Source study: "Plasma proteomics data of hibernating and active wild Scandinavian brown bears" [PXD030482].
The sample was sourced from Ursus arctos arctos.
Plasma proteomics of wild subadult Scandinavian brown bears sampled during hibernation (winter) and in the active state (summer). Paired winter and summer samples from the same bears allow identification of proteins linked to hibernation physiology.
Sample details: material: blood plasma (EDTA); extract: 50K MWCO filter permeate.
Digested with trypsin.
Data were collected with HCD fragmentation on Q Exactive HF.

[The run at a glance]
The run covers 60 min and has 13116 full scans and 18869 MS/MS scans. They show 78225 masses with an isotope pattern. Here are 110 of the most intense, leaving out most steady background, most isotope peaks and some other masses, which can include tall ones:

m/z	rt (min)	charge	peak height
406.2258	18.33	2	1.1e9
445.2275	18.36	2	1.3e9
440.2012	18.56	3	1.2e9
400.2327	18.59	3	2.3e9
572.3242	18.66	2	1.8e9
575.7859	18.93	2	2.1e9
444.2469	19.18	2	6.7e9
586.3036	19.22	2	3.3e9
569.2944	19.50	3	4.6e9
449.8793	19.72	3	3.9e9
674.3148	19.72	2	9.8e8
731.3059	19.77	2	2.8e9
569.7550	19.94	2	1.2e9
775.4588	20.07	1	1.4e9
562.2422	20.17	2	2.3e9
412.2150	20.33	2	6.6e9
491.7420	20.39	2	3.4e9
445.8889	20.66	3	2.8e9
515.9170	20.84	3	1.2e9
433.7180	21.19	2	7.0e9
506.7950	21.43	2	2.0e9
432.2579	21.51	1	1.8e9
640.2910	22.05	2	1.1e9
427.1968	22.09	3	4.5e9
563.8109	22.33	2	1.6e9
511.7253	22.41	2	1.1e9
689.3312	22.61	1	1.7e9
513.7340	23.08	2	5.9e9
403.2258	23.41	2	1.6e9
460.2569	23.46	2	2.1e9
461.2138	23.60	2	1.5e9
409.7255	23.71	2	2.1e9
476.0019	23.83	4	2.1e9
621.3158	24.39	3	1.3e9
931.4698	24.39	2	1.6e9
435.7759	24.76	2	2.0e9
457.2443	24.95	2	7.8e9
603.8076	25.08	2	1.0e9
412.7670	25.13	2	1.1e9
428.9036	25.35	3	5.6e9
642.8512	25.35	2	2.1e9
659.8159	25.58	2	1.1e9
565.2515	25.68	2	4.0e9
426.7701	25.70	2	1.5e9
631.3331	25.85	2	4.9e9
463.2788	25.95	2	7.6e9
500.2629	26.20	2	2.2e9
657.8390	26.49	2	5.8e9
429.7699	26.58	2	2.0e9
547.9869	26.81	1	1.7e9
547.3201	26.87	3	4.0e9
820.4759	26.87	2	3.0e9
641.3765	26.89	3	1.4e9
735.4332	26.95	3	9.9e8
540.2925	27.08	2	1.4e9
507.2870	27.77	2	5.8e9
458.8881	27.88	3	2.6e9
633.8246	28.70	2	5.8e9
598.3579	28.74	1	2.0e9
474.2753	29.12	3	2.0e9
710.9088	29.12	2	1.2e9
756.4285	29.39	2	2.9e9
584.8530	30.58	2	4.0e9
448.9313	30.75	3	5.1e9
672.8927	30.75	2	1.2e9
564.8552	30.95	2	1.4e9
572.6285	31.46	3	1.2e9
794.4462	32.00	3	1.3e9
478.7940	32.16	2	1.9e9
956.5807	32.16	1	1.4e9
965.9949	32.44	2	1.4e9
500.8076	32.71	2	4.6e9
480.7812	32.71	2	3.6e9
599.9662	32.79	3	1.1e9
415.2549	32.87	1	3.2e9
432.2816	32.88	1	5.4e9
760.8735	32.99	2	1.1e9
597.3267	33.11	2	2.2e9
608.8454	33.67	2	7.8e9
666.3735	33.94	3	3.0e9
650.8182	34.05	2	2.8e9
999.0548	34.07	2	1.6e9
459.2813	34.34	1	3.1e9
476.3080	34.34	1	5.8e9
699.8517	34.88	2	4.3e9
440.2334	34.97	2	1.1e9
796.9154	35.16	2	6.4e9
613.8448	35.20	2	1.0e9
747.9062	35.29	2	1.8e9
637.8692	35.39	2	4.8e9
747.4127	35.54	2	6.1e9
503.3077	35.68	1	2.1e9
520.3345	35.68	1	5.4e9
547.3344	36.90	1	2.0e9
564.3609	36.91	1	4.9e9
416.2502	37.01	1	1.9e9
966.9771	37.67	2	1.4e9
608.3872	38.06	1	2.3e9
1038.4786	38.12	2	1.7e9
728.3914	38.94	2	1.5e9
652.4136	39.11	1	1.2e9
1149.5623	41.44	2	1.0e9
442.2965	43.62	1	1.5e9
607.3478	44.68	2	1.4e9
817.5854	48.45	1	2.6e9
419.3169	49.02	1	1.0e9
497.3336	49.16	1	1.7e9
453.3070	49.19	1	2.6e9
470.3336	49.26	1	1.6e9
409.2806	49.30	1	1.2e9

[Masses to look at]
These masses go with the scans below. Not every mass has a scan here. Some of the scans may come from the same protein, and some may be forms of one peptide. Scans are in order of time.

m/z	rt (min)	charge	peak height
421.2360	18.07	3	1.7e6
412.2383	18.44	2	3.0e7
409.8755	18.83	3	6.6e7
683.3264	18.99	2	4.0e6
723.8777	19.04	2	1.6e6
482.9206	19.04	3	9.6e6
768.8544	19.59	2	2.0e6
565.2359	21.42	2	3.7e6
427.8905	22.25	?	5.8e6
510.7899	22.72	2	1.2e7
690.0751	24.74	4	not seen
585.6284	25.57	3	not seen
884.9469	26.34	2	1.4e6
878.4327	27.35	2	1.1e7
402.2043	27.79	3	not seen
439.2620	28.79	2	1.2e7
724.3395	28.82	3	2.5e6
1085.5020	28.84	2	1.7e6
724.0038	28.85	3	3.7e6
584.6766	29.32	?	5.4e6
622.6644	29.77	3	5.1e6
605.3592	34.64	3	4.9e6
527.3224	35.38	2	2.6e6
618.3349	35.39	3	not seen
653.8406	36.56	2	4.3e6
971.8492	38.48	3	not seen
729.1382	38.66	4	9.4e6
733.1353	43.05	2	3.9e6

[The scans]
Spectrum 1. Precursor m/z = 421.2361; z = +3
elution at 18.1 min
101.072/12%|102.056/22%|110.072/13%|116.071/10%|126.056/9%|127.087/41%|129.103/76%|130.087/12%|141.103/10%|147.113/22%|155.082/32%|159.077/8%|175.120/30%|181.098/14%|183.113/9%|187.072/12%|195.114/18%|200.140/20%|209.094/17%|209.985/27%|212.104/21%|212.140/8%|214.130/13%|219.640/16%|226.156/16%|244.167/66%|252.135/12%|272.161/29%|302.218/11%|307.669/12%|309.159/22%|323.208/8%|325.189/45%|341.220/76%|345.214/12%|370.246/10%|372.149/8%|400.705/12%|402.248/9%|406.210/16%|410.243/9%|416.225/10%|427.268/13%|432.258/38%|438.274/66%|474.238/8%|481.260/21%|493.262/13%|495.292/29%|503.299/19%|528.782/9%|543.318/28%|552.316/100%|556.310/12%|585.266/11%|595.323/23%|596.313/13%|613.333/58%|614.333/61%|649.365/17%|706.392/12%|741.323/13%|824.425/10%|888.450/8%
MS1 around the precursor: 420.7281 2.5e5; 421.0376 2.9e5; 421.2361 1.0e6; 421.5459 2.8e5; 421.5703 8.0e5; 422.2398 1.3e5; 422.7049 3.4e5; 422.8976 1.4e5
Hits:
1) KLQGEGPGGPPPK: 99%
Protein: Gastrokine-1 (GKN1, A0A452RBB1, Ursus americanus)
Peak annotations: imm. Q (101.072); imm. E (102.056); internal GP-CO (127.087); y1-H2O (129.103); y1-NH3 (130.087); y1 (147.113); internal GP (155.082); internal GE-CO (159.077); internal GE (187.072); internal PP (195.114); internal GPG (212.104); y4++ (219.640); y2-H2O (226.156); y2 (244.167); internal GPP (252.135); internal PGGP (309.159); y3-H2O (323.208); y7++ (325.189); y3 (341.220); b3 (370.246); internal PGGPP (406.210); b4-NH3 (410.243); b4 (427.268); y4 (438.274); y5 (495.292); y6 (552.316); b5 (556.310); b6-H2O (595.323); b6 (613.333); y7 (649.365); y8 (706.392); b9 (824.425)

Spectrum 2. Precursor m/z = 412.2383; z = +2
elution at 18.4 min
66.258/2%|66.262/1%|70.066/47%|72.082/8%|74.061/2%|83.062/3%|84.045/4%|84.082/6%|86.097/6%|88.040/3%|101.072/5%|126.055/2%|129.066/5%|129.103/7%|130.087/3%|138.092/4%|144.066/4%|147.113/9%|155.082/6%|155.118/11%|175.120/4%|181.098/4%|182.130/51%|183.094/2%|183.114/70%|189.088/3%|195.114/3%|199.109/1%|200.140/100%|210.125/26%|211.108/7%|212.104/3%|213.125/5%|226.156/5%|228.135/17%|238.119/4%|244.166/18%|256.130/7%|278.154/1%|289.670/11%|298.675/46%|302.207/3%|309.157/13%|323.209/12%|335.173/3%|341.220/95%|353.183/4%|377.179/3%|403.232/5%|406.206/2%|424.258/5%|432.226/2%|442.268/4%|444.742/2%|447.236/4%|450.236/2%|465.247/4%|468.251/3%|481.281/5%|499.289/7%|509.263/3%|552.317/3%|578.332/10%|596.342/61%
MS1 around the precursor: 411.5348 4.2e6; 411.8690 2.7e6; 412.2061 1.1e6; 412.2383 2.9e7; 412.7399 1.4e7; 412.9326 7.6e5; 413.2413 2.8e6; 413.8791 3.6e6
Hits:
1) (+26)-GPGAGTLPK: 60%
Protein: Calcium voltage-gated channel subunit alpha1 I (CACNA1I, A0A452QI79, Ursus americanus), if the peptide is right
Peak annotations: imm. P (70.066); imm. T (74.061); b1 (84.045); imm. K-NH3 (84.082); imm. L/I (86.097); y1-H2O (129.103); y1-NH3 (130.087); y1 (147.113); b2 (181.098); a3 (210.125); y2-H2O (226.156); b3 (238.119); y2 (244.166); b4 (309.157); parent-H2O++ (403.232)

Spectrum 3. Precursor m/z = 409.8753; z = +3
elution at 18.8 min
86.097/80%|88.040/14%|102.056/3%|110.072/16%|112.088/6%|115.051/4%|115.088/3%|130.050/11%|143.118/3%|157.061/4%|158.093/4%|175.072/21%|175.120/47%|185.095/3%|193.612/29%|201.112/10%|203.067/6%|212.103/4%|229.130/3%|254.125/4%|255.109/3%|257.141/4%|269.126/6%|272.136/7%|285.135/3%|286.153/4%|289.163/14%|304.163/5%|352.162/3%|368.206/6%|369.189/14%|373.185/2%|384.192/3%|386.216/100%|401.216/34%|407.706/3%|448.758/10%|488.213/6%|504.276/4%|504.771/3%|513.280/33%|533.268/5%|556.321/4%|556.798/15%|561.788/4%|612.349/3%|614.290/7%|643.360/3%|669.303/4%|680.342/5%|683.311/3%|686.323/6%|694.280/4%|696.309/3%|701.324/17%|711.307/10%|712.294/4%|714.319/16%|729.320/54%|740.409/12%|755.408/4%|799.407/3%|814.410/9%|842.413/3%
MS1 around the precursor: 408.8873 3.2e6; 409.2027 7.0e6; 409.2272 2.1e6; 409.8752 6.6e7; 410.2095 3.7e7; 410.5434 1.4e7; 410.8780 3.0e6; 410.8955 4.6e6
Hits:
1) DTDRPSGIPNR: 75%
Peak annotations: imm. L/I (86.097); a1 (88.040); imm. R-NH3 (112.088); y1-NH3 (158.093); y1 (175.120); internal PS (185.095); y3++ (193.612); internal PN (212.103); y2-NH3 (272.136); y2 (289.163); y3-H2O (368.206); y3-NH3 (369.189); internal TDR (373.185); y3 (386.216); y8++ (448.758); b4 (488.213); y5 (556.321); y10++ (556.798); y6 (643.360); a7 (701.324); b7-H2O (711.307); b7-NH3 (712.294); b7 (729.320); y7 (740.409)

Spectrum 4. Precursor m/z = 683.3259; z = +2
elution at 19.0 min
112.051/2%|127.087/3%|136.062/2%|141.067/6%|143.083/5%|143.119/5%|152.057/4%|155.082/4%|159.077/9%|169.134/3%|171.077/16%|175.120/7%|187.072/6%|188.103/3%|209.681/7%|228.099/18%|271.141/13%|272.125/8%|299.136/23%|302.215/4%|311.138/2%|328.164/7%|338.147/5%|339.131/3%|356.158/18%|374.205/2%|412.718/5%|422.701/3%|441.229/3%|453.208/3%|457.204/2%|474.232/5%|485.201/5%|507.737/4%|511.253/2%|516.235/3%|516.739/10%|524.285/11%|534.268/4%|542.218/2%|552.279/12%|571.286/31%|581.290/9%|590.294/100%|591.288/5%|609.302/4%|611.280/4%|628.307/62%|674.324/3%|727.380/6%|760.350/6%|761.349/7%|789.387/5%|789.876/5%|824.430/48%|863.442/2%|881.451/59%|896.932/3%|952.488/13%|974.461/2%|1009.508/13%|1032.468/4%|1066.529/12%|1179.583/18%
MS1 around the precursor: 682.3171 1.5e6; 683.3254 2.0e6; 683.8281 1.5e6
Hits:
1) GEP(ox)GGAGPVGPP(ox)GER: 75%
Protein: Collagen alpha-1(II) chain (COL2A1, A0A8M1GRH3, Ursus maritimus), if the peptide is right
Peak annotations: internal GP-CO (127.087); internal P(ox)G-CO (143.083); internal GP (155.082); a2 (159.077); internal P(ox)G (171.077); y1 (175.120); b2 (187.072); internal P(ox)GG (228.099); a3 (272.125); internal P(ox)GGA (299.136); b4-H2O (339.131); internal P(ox)GGAG (356.158); y8++ (412.718); y9++ (441.229); internal P(ox)GGAGP (453.208); y4-NH3 (457.204); y4 (474.232); b6 (485.201); b7 (542.218); y5 (571.286); y13-H2O++ (581.290); y13++ (590.294); y6-NH3 (611.280); y6 (628.307); parent-H2O++ (674.324); y7 (727.380); y8 (824.430); y9-H2O (863.442); y9 (881.451); y10 (952.488); y11 (1009.508); y12 (1066.529); y13 (1179.583)

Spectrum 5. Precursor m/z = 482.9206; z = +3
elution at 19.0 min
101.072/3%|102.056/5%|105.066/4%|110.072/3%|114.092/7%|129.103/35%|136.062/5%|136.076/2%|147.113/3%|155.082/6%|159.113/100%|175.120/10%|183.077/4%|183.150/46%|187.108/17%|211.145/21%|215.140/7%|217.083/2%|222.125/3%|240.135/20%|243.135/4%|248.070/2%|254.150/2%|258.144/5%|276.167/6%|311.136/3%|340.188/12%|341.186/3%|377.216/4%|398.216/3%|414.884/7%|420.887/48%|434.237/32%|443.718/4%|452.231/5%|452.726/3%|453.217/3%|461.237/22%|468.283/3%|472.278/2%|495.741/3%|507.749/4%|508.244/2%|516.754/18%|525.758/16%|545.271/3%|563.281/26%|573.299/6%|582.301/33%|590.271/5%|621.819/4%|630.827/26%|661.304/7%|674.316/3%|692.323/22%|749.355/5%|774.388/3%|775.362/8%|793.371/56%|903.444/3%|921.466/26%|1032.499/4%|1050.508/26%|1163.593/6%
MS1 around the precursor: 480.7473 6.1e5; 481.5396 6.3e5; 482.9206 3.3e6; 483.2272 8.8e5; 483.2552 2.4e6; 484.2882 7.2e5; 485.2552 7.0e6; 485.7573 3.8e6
Hits:
1) SVPLEKTEEGTTR: 99%
Protein: a variant or close relative of Thiol proteinase inhibitor (KNG1, A0A384D9F9, Ursus maritimus)
Peak annotations: imm. E (102.056); a2 (159.113); y1 (175.120); internal PL-CO (183.150); b2 (187.108); internal PL (211.145); internal LE-CO (215.140); internal EK-H2O (240.135); internal LE (243.135); internal EK (258.144); y2 (276.167); internal PLE (340.188); y3 (377.216); y11+++ (420.887); y4 (434.237); y8-H2O++ (452.231); y8-NH3++ (452.726); y8++ (461.237); internal PLEK (468.283); internal LEKT (472.278); y9-H2O++ (516.754); y9++ (525.758); y5-H2O (545.271); y5 (563.281); y10-H2O++ (573.299); y10++ (582.301); y11-H2O++ (621.819); y11++ (630.827); y6-H2O (674.316); y6 (692.323); y7-H2O (775.362); y7 (793.371); y8 (921.466); y9-H2O (1032.499); y9 (1050.508); y10 (1163.593)

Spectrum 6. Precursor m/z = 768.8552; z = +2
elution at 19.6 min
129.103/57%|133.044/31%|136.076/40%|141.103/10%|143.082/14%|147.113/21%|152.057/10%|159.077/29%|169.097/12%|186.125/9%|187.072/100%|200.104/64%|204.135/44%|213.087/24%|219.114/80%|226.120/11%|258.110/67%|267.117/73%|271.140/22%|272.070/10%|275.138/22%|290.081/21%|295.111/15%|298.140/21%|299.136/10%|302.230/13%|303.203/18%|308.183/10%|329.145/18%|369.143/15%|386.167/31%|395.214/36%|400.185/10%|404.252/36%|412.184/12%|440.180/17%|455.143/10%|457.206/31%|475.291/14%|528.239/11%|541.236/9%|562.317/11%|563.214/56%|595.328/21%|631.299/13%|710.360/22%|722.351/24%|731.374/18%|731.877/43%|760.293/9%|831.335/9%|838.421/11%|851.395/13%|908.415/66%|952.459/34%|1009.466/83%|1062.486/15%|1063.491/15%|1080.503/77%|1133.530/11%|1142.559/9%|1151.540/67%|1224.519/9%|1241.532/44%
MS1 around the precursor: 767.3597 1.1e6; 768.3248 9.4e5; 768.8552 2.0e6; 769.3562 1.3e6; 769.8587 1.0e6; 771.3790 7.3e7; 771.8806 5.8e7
Hits:
1) DAAQAATGEC(cam)SATVGK: 99%
Protein: Thiol proteinase inhibitor (KNG1, A0A384D9F9, Ursus maritimus)
Peak annotations: y1-H2O (129.103); imm. C(cam) (133.044); internal AA (143.082); y1 (147.113); a2 (159.077); y2-H2O (186.125); b2 (187.072); internal AQ (200.104); y2 (204.135); b3 (258.110); internal AAQ (271.140); internal EC(cam)-H2O (272.070); internal EC(cam) (290.081); y3 (303.203); b4-NH3 (369.143); b4 (386.167); y4 (404.252); b5-NH3 (440.180); b5 (457.206); y5 (475.291); b6 (528.239); y6 (562.317); y13-H2O++ (631.299); y7 (722.351); y8 (851.395); y9 (908.415); y10 (1009.466); y11-H2O (1062.486); y11-H2O 13C (1063.491); y11 (1080.503); y12-H2O (1133.530); y12 (1151.540)

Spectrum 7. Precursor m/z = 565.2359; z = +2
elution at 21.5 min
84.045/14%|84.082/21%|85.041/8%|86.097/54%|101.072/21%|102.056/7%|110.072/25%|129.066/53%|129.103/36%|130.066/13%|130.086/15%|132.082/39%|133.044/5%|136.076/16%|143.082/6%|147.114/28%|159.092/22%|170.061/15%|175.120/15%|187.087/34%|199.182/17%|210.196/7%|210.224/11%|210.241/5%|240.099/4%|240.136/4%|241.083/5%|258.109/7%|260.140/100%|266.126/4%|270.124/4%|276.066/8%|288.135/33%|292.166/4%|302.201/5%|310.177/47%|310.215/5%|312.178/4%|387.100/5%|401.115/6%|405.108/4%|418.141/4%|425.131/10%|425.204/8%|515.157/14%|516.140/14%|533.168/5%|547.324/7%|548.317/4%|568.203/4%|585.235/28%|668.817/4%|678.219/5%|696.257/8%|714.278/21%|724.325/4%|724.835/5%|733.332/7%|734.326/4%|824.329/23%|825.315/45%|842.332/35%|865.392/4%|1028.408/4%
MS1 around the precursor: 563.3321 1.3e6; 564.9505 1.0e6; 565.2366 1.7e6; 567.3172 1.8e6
Hits:
1) TWQEC(cam)DYK: 99%
Protein: Thiol proteinase inhibitor (KNG1, A0A384D9F9, Ursus maritimus)
Peak annotations: imm. E-H2O (84.045); imm. K-NH3 (84.082); imm. Q (101.072); imm. E (102.056); y1-H2O (129.103); y1-NH3 (130.086); imm. C(cam) (133.044); imm. Y (136.076); y1 (147.114); imm. W (159.092); internal QE-H2O (240.099); internal QE (258.109); a2 (260.140); b2-H2O (270.124); internal C(cam)D (276.066); b2 (288.135); y2-H2O (292.166); y2 (310.177); internal EC(cam)D-H2O (387.100); internal EC(cam)D (405.108); internal QEC(cam) (418.141); y3 (425.204); internal QEC(cam)D (533.168); y4-NH3 (568.203); y4 (585.235); y5 (714.278); y6-H2O (824.329); y6-NH3 (825.315); y6 (842.332); y7 (1028.408)

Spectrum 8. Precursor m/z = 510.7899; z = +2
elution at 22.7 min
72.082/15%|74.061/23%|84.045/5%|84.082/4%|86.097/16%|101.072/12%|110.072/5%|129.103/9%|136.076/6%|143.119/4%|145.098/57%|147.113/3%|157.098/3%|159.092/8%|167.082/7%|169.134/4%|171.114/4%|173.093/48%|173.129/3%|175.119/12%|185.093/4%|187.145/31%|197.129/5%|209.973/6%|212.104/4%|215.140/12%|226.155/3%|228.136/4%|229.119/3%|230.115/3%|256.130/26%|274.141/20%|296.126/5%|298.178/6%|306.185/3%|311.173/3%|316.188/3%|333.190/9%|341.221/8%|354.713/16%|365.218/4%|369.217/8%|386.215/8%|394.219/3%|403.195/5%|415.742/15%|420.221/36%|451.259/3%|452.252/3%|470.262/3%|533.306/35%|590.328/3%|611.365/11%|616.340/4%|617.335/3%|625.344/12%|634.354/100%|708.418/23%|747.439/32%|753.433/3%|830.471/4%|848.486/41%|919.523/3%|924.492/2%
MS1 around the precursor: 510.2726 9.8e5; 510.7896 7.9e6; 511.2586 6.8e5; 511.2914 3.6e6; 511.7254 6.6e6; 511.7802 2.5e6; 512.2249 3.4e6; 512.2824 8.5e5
Hits:
1) TATLTISGTR: 99%
Protein: Ig-like domain-containing protein (A0A452SXD3, Ursus maritimus)
Peak annotations: a1 (74.061); imm. L/I (86.097); a2 (145.098); b2 (173.093); y1 (175.119); internal TL-CO (187.145); internal TL-H2O (197.129); internal TL (215.140); b3-H2O (256.130); b3 (274.141); internal TLT-H2O (298.178); internal TLT (316.188); y3 (333.190); y7-H2O++ (365.218); b4-H2O (369.217); y4-NH3 (403.195); y8-H2O++ (415.742); y4 (420.221); y9-H2O++ (451.259); b5-H2O (470.262); y5 (533.306); y6-H2O (616.340); y6 (634.354); y7 (747.439); y8-H2O (830.471); y8 (848.486); y9 (919.523)

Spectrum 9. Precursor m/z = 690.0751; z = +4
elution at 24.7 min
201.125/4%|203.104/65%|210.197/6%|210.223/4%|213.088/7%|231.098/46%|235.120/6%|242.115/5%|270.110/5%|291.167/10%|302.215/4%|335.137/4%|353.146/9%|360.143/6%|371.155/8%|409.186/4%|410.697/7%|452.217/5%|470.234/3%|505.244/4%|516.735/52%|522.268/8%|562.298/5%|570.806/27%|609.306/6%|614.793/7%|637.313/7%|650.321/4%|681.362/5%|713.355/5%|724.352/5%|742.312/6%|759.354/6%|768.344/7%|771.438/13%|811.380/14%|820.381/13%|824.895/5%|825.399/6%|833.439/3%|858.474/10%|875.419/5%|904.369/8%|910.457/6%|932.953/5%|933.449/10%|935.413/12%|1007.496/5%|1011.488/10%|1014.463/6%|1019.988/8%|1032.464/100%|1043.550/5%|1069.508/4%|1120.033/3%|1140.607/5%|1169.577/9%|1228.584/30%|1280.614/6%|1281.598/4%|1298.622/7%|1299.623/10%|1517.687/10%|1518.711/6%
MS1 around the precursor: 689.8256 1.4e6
Hits:
1) TEEGTTVSSPHISMAPVPDEERDSGK picked at isotope +1: 99%
Protein: Thiol proteinase inhibitor (KNG1, A0A384D9F9, Ursus maritimus)
Peak annotations: internal TV (201.125); a2 (203.104); b2-H2O (213.088); b2 (231.098); internal PH (235.120); y3 (291.167); b3 (360.143); internal SSPH (409.186); y7++ (410.697); y9++ (516.735); y5 (562.298); y11++ (614.793); internal PHISMA (637.313); y12++ (650.321); y20+++ (713.355); y14++ (759.354); y7 (820.381); y16-H2O++ (875.419); y17++ (932.953); y17++ 13C (933.449); y8 (935.413); y9-H2O (1014.463); y19++ (1019.988); y9 (1032.464); y20++ (1069.508); y21++ (1120.033); y11 (1228.584); y12-H2O (1281.598); y12 (1299.623); y14 (1517.687)

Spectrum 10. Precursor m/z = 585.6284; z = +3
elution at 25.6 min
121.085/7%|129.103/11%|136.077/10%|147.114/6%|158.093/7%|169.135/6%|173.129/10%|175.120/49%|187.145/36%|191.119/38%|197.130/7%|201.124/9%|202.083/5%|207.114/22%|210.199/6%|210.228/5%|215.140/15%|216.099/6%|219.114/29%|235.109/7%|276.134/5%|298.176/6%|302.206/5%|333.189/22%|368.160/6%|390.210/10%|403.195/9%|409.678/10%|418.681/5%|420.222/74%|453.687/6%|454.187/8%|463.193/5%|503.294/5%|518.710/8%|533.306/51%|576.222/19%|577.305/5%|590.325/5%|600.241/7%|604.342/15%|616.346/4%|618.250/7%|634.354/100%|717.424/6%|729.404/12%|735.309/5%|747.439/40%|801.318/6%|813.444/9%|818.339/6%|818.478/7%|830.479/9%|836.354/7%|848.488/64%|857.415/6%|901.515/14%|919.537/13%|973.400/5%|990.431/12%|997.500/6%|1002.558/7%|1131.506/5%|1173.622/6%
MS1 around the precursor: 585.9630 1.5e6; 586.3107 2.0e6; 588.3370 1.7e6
Relative to scan 8, this peptide measures about 734.30 Da heavier. Recurring here: scan 8's y1, y3, y4, y5, y6, y7 and y8.
Hits:
1) FAGSNSGNTATLTISGTR: 99%
Protein: Ig-like domain-containing protein (A0A452SXD3, Ursus maritimus)
Peak annotations: y1-NH3 (158.093); internal IS-CO (173.129); y1 (175.120); internal TL-CO (187.145); a2 (191.119); internal TL-H2O (197.130); internal IS (201.124); internal SN (202.083); internal TL (215.140); internal NT (216.099); b2 (219.114); b3 (276.134); y3 (333.189); y4-NH3 (403.195); y4 (420.222); y5 (533.306); y6-H2O (616.346); y6 (634.354); b8 (735.309); y7 (747.439); b9-H2O (818.339); y8-H2O (830.479); b9 (836.354); y8 (848.488); y9-H2O (901.515); b11-H2O (990.431); y10-H2O (1002.558); y12-H2O (1173.622)

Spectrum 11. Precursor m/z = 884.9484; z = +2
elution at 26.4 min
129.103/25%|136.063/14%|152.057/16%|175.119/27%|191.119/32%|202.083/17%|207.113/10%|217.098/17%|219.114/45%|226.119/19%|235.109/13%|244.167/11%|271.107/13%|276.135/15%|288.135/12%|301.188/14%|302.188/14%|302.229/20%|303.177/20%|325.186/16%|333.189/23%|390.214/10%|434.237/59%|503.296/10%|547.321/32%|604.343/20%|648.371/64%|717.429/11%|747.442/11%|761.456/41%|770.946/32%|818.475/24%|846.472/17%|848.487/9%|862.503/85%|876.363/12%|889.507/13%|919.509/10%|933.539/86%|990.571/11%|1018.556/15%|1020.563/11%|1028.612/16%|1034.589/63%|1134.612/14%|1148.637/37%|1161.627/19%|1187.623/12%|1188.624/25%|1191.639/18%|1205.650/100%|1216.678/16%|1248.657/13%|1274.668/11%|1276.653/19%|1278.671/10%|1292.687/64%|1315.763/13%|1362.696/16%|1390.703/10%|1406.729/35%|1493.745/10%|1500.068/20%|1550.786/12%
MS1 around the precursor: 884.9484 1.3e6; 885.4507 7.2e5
Hits: no peptide assigned

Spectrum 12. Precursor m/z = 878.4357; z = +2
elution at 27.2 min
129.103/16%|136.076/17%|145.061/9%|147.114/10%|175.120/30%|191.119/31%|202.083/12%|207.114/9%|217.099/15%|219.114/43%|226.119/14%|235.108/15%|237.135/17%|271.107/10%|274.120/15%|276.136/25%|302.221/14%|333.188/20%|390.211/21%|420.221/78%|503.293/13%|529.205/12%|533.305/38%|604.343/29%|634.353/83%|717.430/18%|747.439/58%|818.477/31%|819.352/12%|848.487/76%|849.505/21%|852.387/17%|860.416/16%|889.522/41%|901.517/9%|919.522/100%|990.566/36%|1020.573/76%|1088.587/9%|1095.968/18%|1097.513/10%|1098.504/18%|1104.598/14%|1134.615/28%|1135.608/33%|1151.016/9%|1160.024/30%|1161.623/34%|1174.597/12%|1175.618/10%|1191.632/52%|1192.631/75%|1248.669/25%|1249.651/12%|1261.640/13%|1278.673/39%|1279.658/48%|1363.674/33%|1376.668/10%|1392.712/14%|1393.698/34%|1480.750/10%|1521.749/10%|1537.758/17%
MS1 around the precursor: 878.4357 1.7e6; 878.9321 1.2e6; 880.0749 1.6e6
Against scan 10, this peptide measures about 0.99 Da heavier. The peaks in common include scan 10's b3, y1, y3, y4, y5, y6, y7 and y8.
Hits:
1) FAGSN(deam)SGNTATLTISGTR: 70%
2) FAGSNSGN(deam)TATLTISGTR: 25%
Protein: Ig-like domain-containing protein (A0A452SXD3, Ursus maritimus)
Peak annotations, assuming the first: internal GS (145.061); y1 (175.120); a2 (191.119); b2 (219.114); b3 (276.136); y3 (333.188); y4 (420.221); y5 (533.305); y6 (634.353); y7 (747.439); y8 (848.487); y9-H2O (901.517); y9 (919.522); y10 (1020.573); y11 (1134.615); y12 (1191.632); y12 13C (1192.631); y13-NH3 (1261.640); y13 (1278.673); y14-NH3 (1376.668); y14 (1393.698); y16 (1537.758)

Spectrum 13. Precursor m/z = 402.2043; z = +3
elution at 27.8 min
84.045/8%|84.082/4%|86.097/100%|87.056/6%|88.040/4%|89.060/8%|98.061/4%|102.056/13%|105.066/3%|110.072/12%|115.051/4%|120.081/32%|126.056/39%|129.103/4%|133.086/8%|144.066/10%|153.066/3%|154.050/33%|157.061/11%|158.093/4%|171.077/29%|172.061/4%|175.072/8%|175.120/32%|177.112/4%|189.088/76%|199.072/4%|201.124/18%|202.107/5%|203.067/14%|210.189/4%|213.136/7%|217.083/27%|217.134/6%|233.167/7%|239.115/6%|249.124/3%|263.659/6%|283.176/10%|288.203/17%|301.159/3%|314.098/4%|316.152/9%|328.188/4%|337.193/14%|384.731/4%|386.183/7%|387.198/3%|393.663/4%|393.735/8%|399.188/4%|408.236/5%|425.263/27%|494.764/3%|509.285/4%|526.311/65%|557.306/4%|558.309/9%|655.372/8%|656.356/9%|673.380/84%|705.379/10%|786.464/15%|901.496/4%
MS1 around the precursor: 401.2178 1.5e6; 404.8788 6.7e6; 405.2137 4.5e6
Hits: unknown

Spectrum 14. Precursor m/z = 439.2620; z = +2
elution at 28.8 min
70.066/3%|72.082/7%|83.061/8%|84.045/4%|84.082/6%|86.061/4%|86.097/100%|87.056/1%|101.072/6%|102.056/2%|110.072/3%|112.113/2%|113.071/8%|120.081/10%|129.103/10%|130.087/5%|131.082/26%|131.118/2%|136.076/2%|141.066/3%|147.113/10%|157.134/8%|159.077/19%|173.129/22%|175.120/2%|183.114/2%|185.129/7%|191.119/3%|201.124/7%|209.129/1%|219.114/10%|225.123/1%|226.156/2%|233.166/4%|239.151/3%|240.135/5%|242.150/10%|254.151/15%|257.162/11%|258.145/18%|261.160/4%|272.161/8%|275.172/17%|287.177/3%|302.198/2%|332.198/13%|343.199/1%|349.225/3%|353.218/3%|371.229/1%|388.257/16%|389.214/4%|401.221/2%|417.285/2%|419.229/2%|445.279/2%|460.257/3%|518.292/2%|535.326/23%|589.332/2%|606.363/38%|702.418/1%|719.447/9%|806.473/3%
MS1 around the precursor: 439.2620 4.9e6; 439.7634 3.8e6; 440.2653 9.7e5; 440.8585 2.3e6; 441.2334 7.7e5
Hits:
1) ASLAFLQK: 99%
Protein: Platelet-activating factor acetylhydrolase (PLA2G7, A0A452R793, Ursus americanus)
Peak annotations: imm. Q-NH3 (84.045); imm. K-NH3 (84.082); imm. L/I (86.097); imm. Q (101.072); imm. F (120.081); y1-H2O (129.103); y1-NH3 (130.087); a2 (131.082); b2-H2O (141.066); y1 (147.113); internal LA-CO (157.134); b2 (159.077); internal SL-CO (173.129); internal SL-H2O (183.114); internal LA (185.129); internal AF-CO (191.119); internal SL (201.124); internal AF (219.114); internal FL-CO (233.166); internal LQ (242.150); b3-H2O (254.151); y2-H2O (257.162); y2-NH3 (258.145); internal FL (261.160); b3 (272.161); y2 (275.172); internal LAF (332.198); b4 (343.199); y3-NH3 (371.229); y3 (388.257); internal SLAF (419.229); internal LAFL (445.279); internal AFLQ (460.257); y4 (535.326); y5-NH3 (589.332); y5 (606.363); y6-NH3 (702.418); y6 (719.447); y7 (806.473)

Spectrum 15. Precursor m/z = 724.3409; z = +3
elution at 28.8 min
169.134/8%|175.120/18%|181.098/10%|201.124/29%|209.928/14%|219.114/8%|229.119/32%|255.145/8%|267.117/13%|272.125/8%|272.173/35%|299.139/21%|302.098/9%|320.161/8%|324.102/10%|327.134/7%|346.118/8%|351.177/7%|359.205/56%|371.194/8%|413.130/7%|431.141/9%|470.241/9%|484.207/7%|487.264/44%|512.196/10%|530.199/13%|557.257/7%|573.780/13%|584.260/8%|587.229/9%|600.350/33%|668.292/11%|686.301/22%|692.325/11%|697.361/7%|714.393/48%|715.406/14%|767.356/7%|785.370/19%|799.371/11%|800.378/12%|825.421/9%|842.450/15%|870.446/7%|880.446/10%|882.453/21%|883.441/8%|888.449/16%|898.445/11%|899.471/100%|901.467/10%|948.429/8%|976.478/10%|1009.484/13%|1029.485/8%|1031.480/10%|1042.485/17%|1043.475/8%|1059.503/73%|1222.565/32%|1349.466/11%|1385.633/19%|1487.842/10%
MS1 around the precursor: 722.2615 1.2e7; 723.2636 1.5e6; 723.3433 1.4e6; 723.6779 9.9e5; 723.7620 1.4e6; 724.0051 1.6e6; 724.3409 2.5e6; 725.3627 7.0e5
Hits:
1) VEADDVGVYYC(cam)GQNLQSPR picked at isotope +1: 99%
Protein: Ig-like domain-containing protein (A0A452TSE4, Ursus maritimus)
Peak annotations: y1 (175.120); a2 (201.124); b2 (229.119); y2-NH3 (255.145); internal DVG (272.125); y2 (272.173); internal YY-CO (299.139); internal ADD (302.098); internal GVY (320.161); internal YC(cam) (324.102); internal YY (327.134); internal C(cam)GQ (346.118); y3 (359.205); internal DVGV (371.194); internal EADD (431.141); y4-NH3 (470.241); y4 (487.264); b5-H2O (512.196); y5 (600.350); b7-H2O (668.292); b7 (686.301); y6-NH3 (697.361); y6 (714.393); b8-H2O (767.356); b8 (785.370); y7-NH3 (825.421); y7 (842.450); y8-NH3 (882.453); y8 (899.471); b9 (948.429); y9-NH3 (1042.485); y9 (1059.503); y10 (1222.565); y11 (1385.633)

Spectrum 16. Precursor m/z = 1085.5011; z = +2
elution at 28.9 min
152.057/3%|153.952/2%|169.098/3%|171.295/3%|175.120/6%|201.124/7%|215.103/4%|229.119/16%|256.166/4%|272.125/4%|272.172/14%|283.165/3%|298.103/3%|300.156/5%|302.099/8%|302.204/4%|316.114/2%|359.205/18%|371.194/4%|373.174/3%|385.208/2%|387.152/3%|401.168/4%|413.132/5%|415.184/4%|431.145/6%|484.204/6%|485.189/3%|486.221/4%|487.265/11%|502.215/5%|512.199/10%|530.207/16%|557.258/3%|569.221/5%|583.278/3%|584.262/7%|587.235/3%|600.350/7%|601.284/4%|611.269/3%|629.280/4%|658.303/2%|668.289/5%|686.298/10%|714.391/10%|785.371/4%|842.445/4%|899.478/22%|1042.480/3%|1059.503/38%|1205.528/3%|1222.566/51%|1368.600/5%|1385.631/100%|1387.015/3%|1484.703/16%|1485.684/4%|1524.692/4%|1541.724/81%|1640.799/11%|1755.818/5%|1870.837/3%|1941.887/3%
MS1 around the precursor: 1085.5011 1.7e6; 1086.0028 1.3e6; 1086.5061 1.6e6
Hits:
1) VEADDVGVYYC(cam)GQNLQSPR: 99%
Protein: Ig-like domain-containing protein (A0A452TSE4, Ursus maritimus)
Peak annotations: y1 (175.120); a2 (201.124); internal DV (215.103); b2 (229.119); internal VGV (256.166); internal DVG (272.125); y2 (272.172); internal EAD-H2O (298.103); b3 (300.156); internal ADD (302.099); internal EAD (316.114); y3 (359.205); internal DVGV (371.194); internal DDVG (387.152); internal ADDV (401.168); b4 (415.184); internal EADD (431.145); y4 (487.265); a5 (502.215); b5-H2O (512.199); b5 (530.207); y5 (600.350); a6 (601.284); b6-H2O (611.269); b6 (629.280); a7 (658.303); b7-H2O (668.289); b7 (686.298); y6 (714.391); b8 (785.371); y7 (842.445); y8 (899.478); y9-NH3 (1042.480); y9 (1059.503); y10 (1222.566); y11-NH3 (1368.600); y11 (1385.631); y12 (1484.703); y13-NH3 (1524.692); y13 (1541.724); y14 (1640.799); y15 (1755.818); y16 (1870.837); y17 (1941.887)

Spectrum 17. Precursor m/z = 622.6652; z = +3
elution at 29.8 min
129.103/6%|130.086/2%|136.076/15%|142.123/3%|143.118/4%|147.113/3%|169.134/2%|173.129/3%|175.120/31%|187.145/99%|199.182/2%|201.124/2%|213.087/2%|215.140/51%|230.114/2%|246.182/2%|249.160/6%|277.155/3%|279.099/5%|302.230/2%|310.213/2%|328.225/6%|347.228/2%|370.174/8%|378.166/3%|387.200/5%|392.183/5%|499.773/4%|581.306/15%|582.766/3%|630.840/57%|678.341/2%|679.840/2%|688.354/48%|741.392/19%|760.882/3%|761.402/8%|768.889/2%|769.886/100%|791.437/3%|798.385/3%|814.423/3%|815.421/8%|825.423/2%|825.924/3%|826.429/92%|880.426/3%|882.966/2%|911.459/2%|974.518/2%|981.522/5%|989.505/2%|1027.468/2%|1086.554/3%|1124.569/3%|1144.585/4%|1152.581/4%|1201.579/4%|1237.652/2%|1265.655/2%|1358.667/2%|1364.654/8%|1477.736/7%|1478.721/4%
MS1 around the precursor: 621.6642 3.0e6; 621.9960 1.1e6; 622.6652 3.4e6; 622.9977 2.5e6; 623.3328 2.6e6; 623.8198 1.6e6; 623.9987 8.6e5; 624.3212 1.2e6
Hits:
1) TLIYDVYTRPSGIPDR: 75%
Peak annotations: imm. Y (136.076); y1 (175.120); a2 (187.145); internal PD (213.087); b2 (215.140); internal IY-CO (249.160); internal IY (277.155); internal YD (279.099); b3-H2O (310.213); b3 (328.225); y3-NH3 (370.174); internal YDV (378.166); y3 (387.200); internal IYD (392.183); y9++ (499.773); y10++ (581.306); y11++ (630.840); y12-NH3++ (679.840); y12++ (688.354); y7 (741.392); y13-H2O++ (760.882); y13++ (769.886); y14++ (826.429); y15++ (882.966); y9-NH3 (981.522); y10-NH3 (1144.585); y12-NH3 (1358.667)

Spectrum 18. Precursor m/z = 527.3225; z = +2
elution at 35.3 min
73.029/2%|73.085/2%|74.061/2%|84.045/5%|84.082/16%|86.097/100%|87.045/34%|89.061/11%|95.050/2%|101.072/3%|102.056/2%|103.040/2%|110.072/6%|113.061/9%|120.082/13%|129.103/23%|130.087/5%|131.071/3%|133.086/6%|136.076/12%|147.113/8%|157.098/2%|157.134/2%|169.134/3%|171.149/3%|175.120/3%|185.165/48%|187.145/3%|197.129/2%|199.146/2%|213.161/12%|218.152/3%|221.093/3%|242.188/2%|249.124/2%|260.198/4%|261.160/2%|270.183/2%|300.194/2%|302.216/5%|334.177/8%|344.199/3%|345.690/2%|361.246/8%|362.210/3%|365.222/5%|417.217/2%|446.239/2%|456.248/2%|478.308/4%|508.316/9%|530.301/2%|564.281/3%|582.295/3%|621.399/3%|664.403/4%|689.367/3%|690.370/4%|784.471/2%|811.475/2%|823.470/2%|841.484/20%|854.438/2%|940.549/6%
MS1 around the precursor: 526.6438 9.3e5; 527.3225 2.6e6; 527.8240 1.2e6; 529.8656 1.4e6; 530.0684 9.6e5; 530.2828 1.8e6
Hits:
1) IVGYIFTLK: 99%
Protein: Platelet-activating factor acetylhydrolase (PLA2G7, A0A452R793, Ursus americanus)
Peak annotations: imm. T (74.061); imm. K-NH3 (84.082); imm. L/I (86.097); imm. F (120.082); y1-H2O (129.103); y1-NH3 (130.087); imm. Y (136.076); y1 (147.113); internal VG (157.098); a2 (185.165); b2 (213.161); internal GY (221.093); a3 (242.188); internal FT (249.124); y2 (260.198); internal IF (261.160); b3 (270.183); internal GYI (334.177); internal IFT-H2O (344.199); y3 (361.246); internal IFT (362.210); y4 (508.316); y5 (621.399); y6 (784.471); y7-H2O (823.470); y7 (841.484); y8 (940.549)

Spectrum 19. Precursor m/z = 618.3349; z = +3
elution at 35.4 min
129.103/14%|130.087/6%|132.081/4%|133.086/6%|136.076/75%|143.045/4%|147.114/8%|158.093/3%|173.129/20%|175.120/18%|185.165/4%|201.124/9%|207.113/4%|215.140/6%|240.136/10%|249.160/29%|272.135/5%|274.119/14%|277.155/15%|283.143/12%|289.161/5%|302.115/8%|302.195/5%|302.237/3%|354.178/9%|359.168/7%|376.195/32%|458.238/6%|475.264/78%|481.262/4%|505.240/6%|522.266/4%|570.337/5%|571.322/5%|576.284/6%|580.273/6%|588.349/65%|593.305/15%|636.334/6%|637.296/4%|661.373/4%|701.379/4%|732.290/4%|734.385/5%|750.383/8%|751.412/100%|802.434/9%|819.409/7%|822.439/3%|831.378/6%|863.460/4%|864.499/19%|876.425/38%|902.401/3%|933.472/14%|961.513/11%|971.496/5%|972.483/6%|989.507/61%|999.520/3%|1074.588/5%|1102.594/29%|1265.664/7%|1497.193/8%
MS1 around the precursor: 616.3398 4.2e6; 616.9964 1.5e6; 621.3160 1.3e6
Hits:
1) (pyro)-QKPGQAPEGLIYLVSNR: 99%
Protein: Ig-like domain-containing protein (A0A452TSE4, Ursus maritimus)
Peak annotations: imm. Y (136.076); y1-NH3 (158.093); y1 (175.120); b2 (240.136); internal IY-CO (249.160); y2-NH3 (272.135); internal IY (277.155); internal PGQ (283.143); y2 (289.161); internal PGQA (354.178); y3-NH3 (359.168); y3 (376.195); y4-NH3 (458.238); y4 (475.264); b5-NH3 (505.240); b5 (522.266); y5-H2O (570.337); y5-NH3 (571.322); b6-NH3 (576.284); internal PGQAPE (580.273); y5 (588.349); b6 (593.305); y6-NH3 (734.385); y6 (751.412); b8 (819.409); y7 (864.499); b9 (876.425); a10 (961.513); b10-H2O (971.496); b10-NH3 (972.483); b10 (989.507); b11 (1102.594); b12 (1265.664)

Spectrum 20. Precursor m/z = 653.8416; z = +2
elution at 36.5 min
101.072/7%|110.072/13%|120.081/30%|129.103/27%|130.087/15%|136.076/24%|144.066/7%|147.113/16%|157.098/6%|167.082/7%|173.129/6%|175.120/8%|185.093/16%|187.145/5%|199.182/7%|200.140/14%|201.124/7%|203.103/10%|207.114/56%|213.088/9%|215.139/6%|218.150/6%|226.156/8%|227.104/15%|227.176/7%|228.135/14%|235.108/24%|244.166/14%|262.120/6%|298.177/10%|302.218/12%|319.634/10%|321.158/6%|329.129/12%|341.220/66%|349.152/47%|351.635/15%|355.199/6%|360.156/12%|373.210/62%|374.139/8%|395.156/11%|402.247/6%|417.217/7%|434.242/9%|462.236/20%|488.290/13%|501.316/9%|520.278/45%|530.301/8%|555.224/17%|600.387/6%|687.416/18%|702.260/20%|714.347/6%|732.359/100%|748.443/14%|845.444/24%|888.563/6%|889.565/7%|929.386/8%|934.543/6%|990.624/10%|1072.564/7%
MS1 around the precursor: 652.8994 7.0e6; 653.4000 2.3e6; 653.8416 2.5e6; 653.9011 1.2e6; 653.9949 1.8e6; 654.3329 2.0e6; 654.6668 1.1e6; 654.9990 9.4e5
Hits:
1) SFNLIPDFPEK: 99%
Protein: Thiol proteinase inhibitor (KNG1, A0A384D9F9, Ursus maritimus)
Peak annotations: imm. F (120.081); y1-H2O (129.103); y1-NH3 (130.087); y1 (147.113); internal PD-CO (185.093); internal LI-CO (199.182); internal NL-CO (200.140); a2 (207.114); internal PD (213.088); internal PE (227.104); internal LI (227.176); internal NL (228.135); b2 (235.108); internal FN (262.120); a3 (321.158); internal NLI (341.220); b3 (349.152); y3-H2O (355.199); internal PDF (360.156); y3 (373.210); a4 (434.242); b4 (462.236); internal FNLI (488.290); y4 (520.278); y6-H2O (714.347); y6 (732.359); y7 (845.444); y9 (1072.564)

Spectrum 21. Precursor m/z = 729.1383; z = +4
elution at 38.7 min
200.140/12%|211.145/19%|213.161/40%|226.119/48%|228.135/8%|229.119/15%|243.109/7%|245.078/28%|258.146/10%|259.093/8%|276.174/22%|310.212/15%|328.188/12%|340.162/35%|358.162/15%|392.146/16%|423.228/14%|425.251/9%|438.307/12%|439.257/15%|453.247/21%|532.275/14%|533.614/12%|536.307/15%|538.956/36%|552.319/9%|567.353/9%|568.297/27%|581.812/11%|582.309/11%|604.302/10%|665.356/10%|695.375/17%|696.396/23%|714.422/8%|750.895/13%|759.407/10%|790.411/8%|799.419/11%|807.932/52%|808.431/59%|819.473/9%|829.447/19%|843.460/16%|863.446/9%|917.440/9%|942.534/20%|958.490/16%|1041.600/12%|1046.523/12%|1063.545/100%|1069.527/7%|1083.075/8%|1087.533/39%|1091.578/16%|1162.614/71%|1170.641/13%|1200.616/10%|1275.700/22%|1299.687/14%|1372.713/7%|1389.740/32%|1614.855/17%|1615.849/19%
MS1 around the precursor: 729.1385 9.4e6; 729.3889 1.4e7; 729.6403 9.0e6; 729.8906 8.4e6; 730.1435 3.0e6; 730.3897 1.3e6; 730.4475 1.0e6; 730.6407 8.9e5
Hits: no confident match

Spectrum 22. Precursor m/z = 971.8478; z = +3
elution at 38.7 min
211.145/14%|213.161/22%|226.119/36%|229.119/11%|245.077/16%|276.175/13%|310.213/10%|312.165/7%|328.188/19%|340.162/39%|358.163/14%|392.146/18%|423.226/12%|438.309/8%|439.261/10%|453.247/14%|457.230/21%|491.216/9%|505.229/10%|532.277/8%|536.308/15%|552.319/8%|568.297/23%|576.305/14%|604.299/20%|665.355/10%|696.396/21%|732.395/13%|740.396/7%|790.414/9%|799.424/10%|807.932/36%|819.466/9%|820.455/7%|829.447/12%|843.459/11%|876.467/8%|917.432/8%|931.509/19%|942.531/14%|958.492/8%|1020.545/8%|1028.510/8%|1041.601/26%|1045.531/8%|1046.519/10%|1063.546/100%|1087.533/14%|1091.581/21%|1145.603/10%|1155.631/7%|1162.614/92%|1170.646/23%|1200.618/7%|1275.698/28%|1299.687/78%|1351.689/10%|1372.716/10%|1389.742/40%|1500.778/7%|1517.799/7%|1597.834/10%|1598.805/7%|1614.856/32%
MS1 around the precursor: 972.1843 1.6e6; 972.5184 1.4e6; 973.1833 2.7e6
Hits: not identified

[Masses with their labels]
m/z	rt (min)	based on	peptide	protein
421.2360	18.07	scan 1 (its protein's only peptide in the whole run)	KLQGEGPGGPPPK	GKN1 (rests on one peptide)
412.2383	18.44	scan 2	(+26)-GPGAGTLPK (uncertain)	CACNA1I, if the peptide is right
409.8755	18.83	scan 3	DTDRPSGIPNR (uncertain)	-
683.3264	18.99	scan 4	GEP(ox)GGAGPVGPP(ox)GER (uncertain)	COL2A1, if the peptide is right
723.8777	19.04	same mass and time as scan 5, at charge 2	SVPLEKTEEGTTR	a variant or close relative of KNG1
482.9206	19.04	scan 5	SVPLEKTEEGTTR	a variant or close relative of KNG1
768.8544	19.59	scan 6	DAAQAATGEC(cam)SATVGK	KNG1
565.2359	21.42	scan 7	TWQEC(cam)DYK	KNG1
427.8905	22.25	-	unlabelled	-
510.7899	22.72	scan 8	TATLTISGTR	Ig-like domain-containing protein (A0A452SXD3)
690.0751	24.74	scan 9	TEEGTTVSSPHISMAPVPDEERDSGK picked at isotope +1	KNG1
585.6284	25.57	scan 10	FAGSNSGNTATLTISGTR	Ig-like domain-containing protein (A0A452SXD3)
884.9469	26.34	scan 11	unlabelled	-
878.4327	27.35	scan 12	FAGSN(deam)SGNTATLTISGTR (site uncertain)	Ig-like domain-containing protein (A0A452SXD3)
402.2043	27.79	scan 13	unlabelled	-
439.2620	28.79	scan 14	ASLAFLQK	PLA2G7
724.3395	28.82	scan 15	VEADDVGVYYC(cam)GQNLQSPR picked at isotope +1	Ig-like domain-containing protein (A0A452TSE4)
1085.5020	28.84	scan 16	VEADDVGVYYC(cam)GQNLQSPR	Ig-like domain-containing protein (A0A452TSE4)
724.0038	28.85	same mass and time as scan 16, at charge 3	VEADDVGVYYC(cam)GQNLQSPR	Ig-like domain-containing protein (A0A452TSE4)
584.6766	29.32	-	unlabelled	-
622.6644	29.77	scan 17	TLIYDVYTRPSGIPDR (uncertain)	-
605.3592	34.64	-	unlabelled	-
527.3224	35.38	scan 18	IVGYIFTLK	PLA2G7
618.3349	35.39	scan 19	(pyro)-QKPGQAPEGLIYLVSNR	Ig-like domain-containing protein (A0A452TSE4)
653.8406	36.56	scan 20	SFNLIPDFPEK	KNG1
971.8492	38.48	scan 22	unlabelled	-
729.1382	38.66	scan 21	unlabelled	-
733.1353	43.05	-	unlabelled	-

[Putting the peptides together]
- Scans 5, 6, 7, 9 and 20: 5 peptides of Thiol proteinase inhibitor (KNG1, A0A384D9F9, Ursus maritimus) or of its close relatives.
- Scans 8, 10 and 12: 2 peptides of Ig-like domain-containing protein (A0A452SXD3, Ursus maritimus). These scans cover residues 116-133 of its 173 residues.
- Scans 14 and 18: 2 peptides of Platelet-activating factor acetylhydrolase (PLA2G7, A0A452R793, Ursus americanus). These scans cover residues 366-374 and 389-396 of its 405 residues.
- Scans 15, 16 and 19: 2 peptides of Ig-like domain-containing protein (A0A452TSE4, Ursus maritimus). These scans cover residues 63-79 and 103-121 of its 151 residues.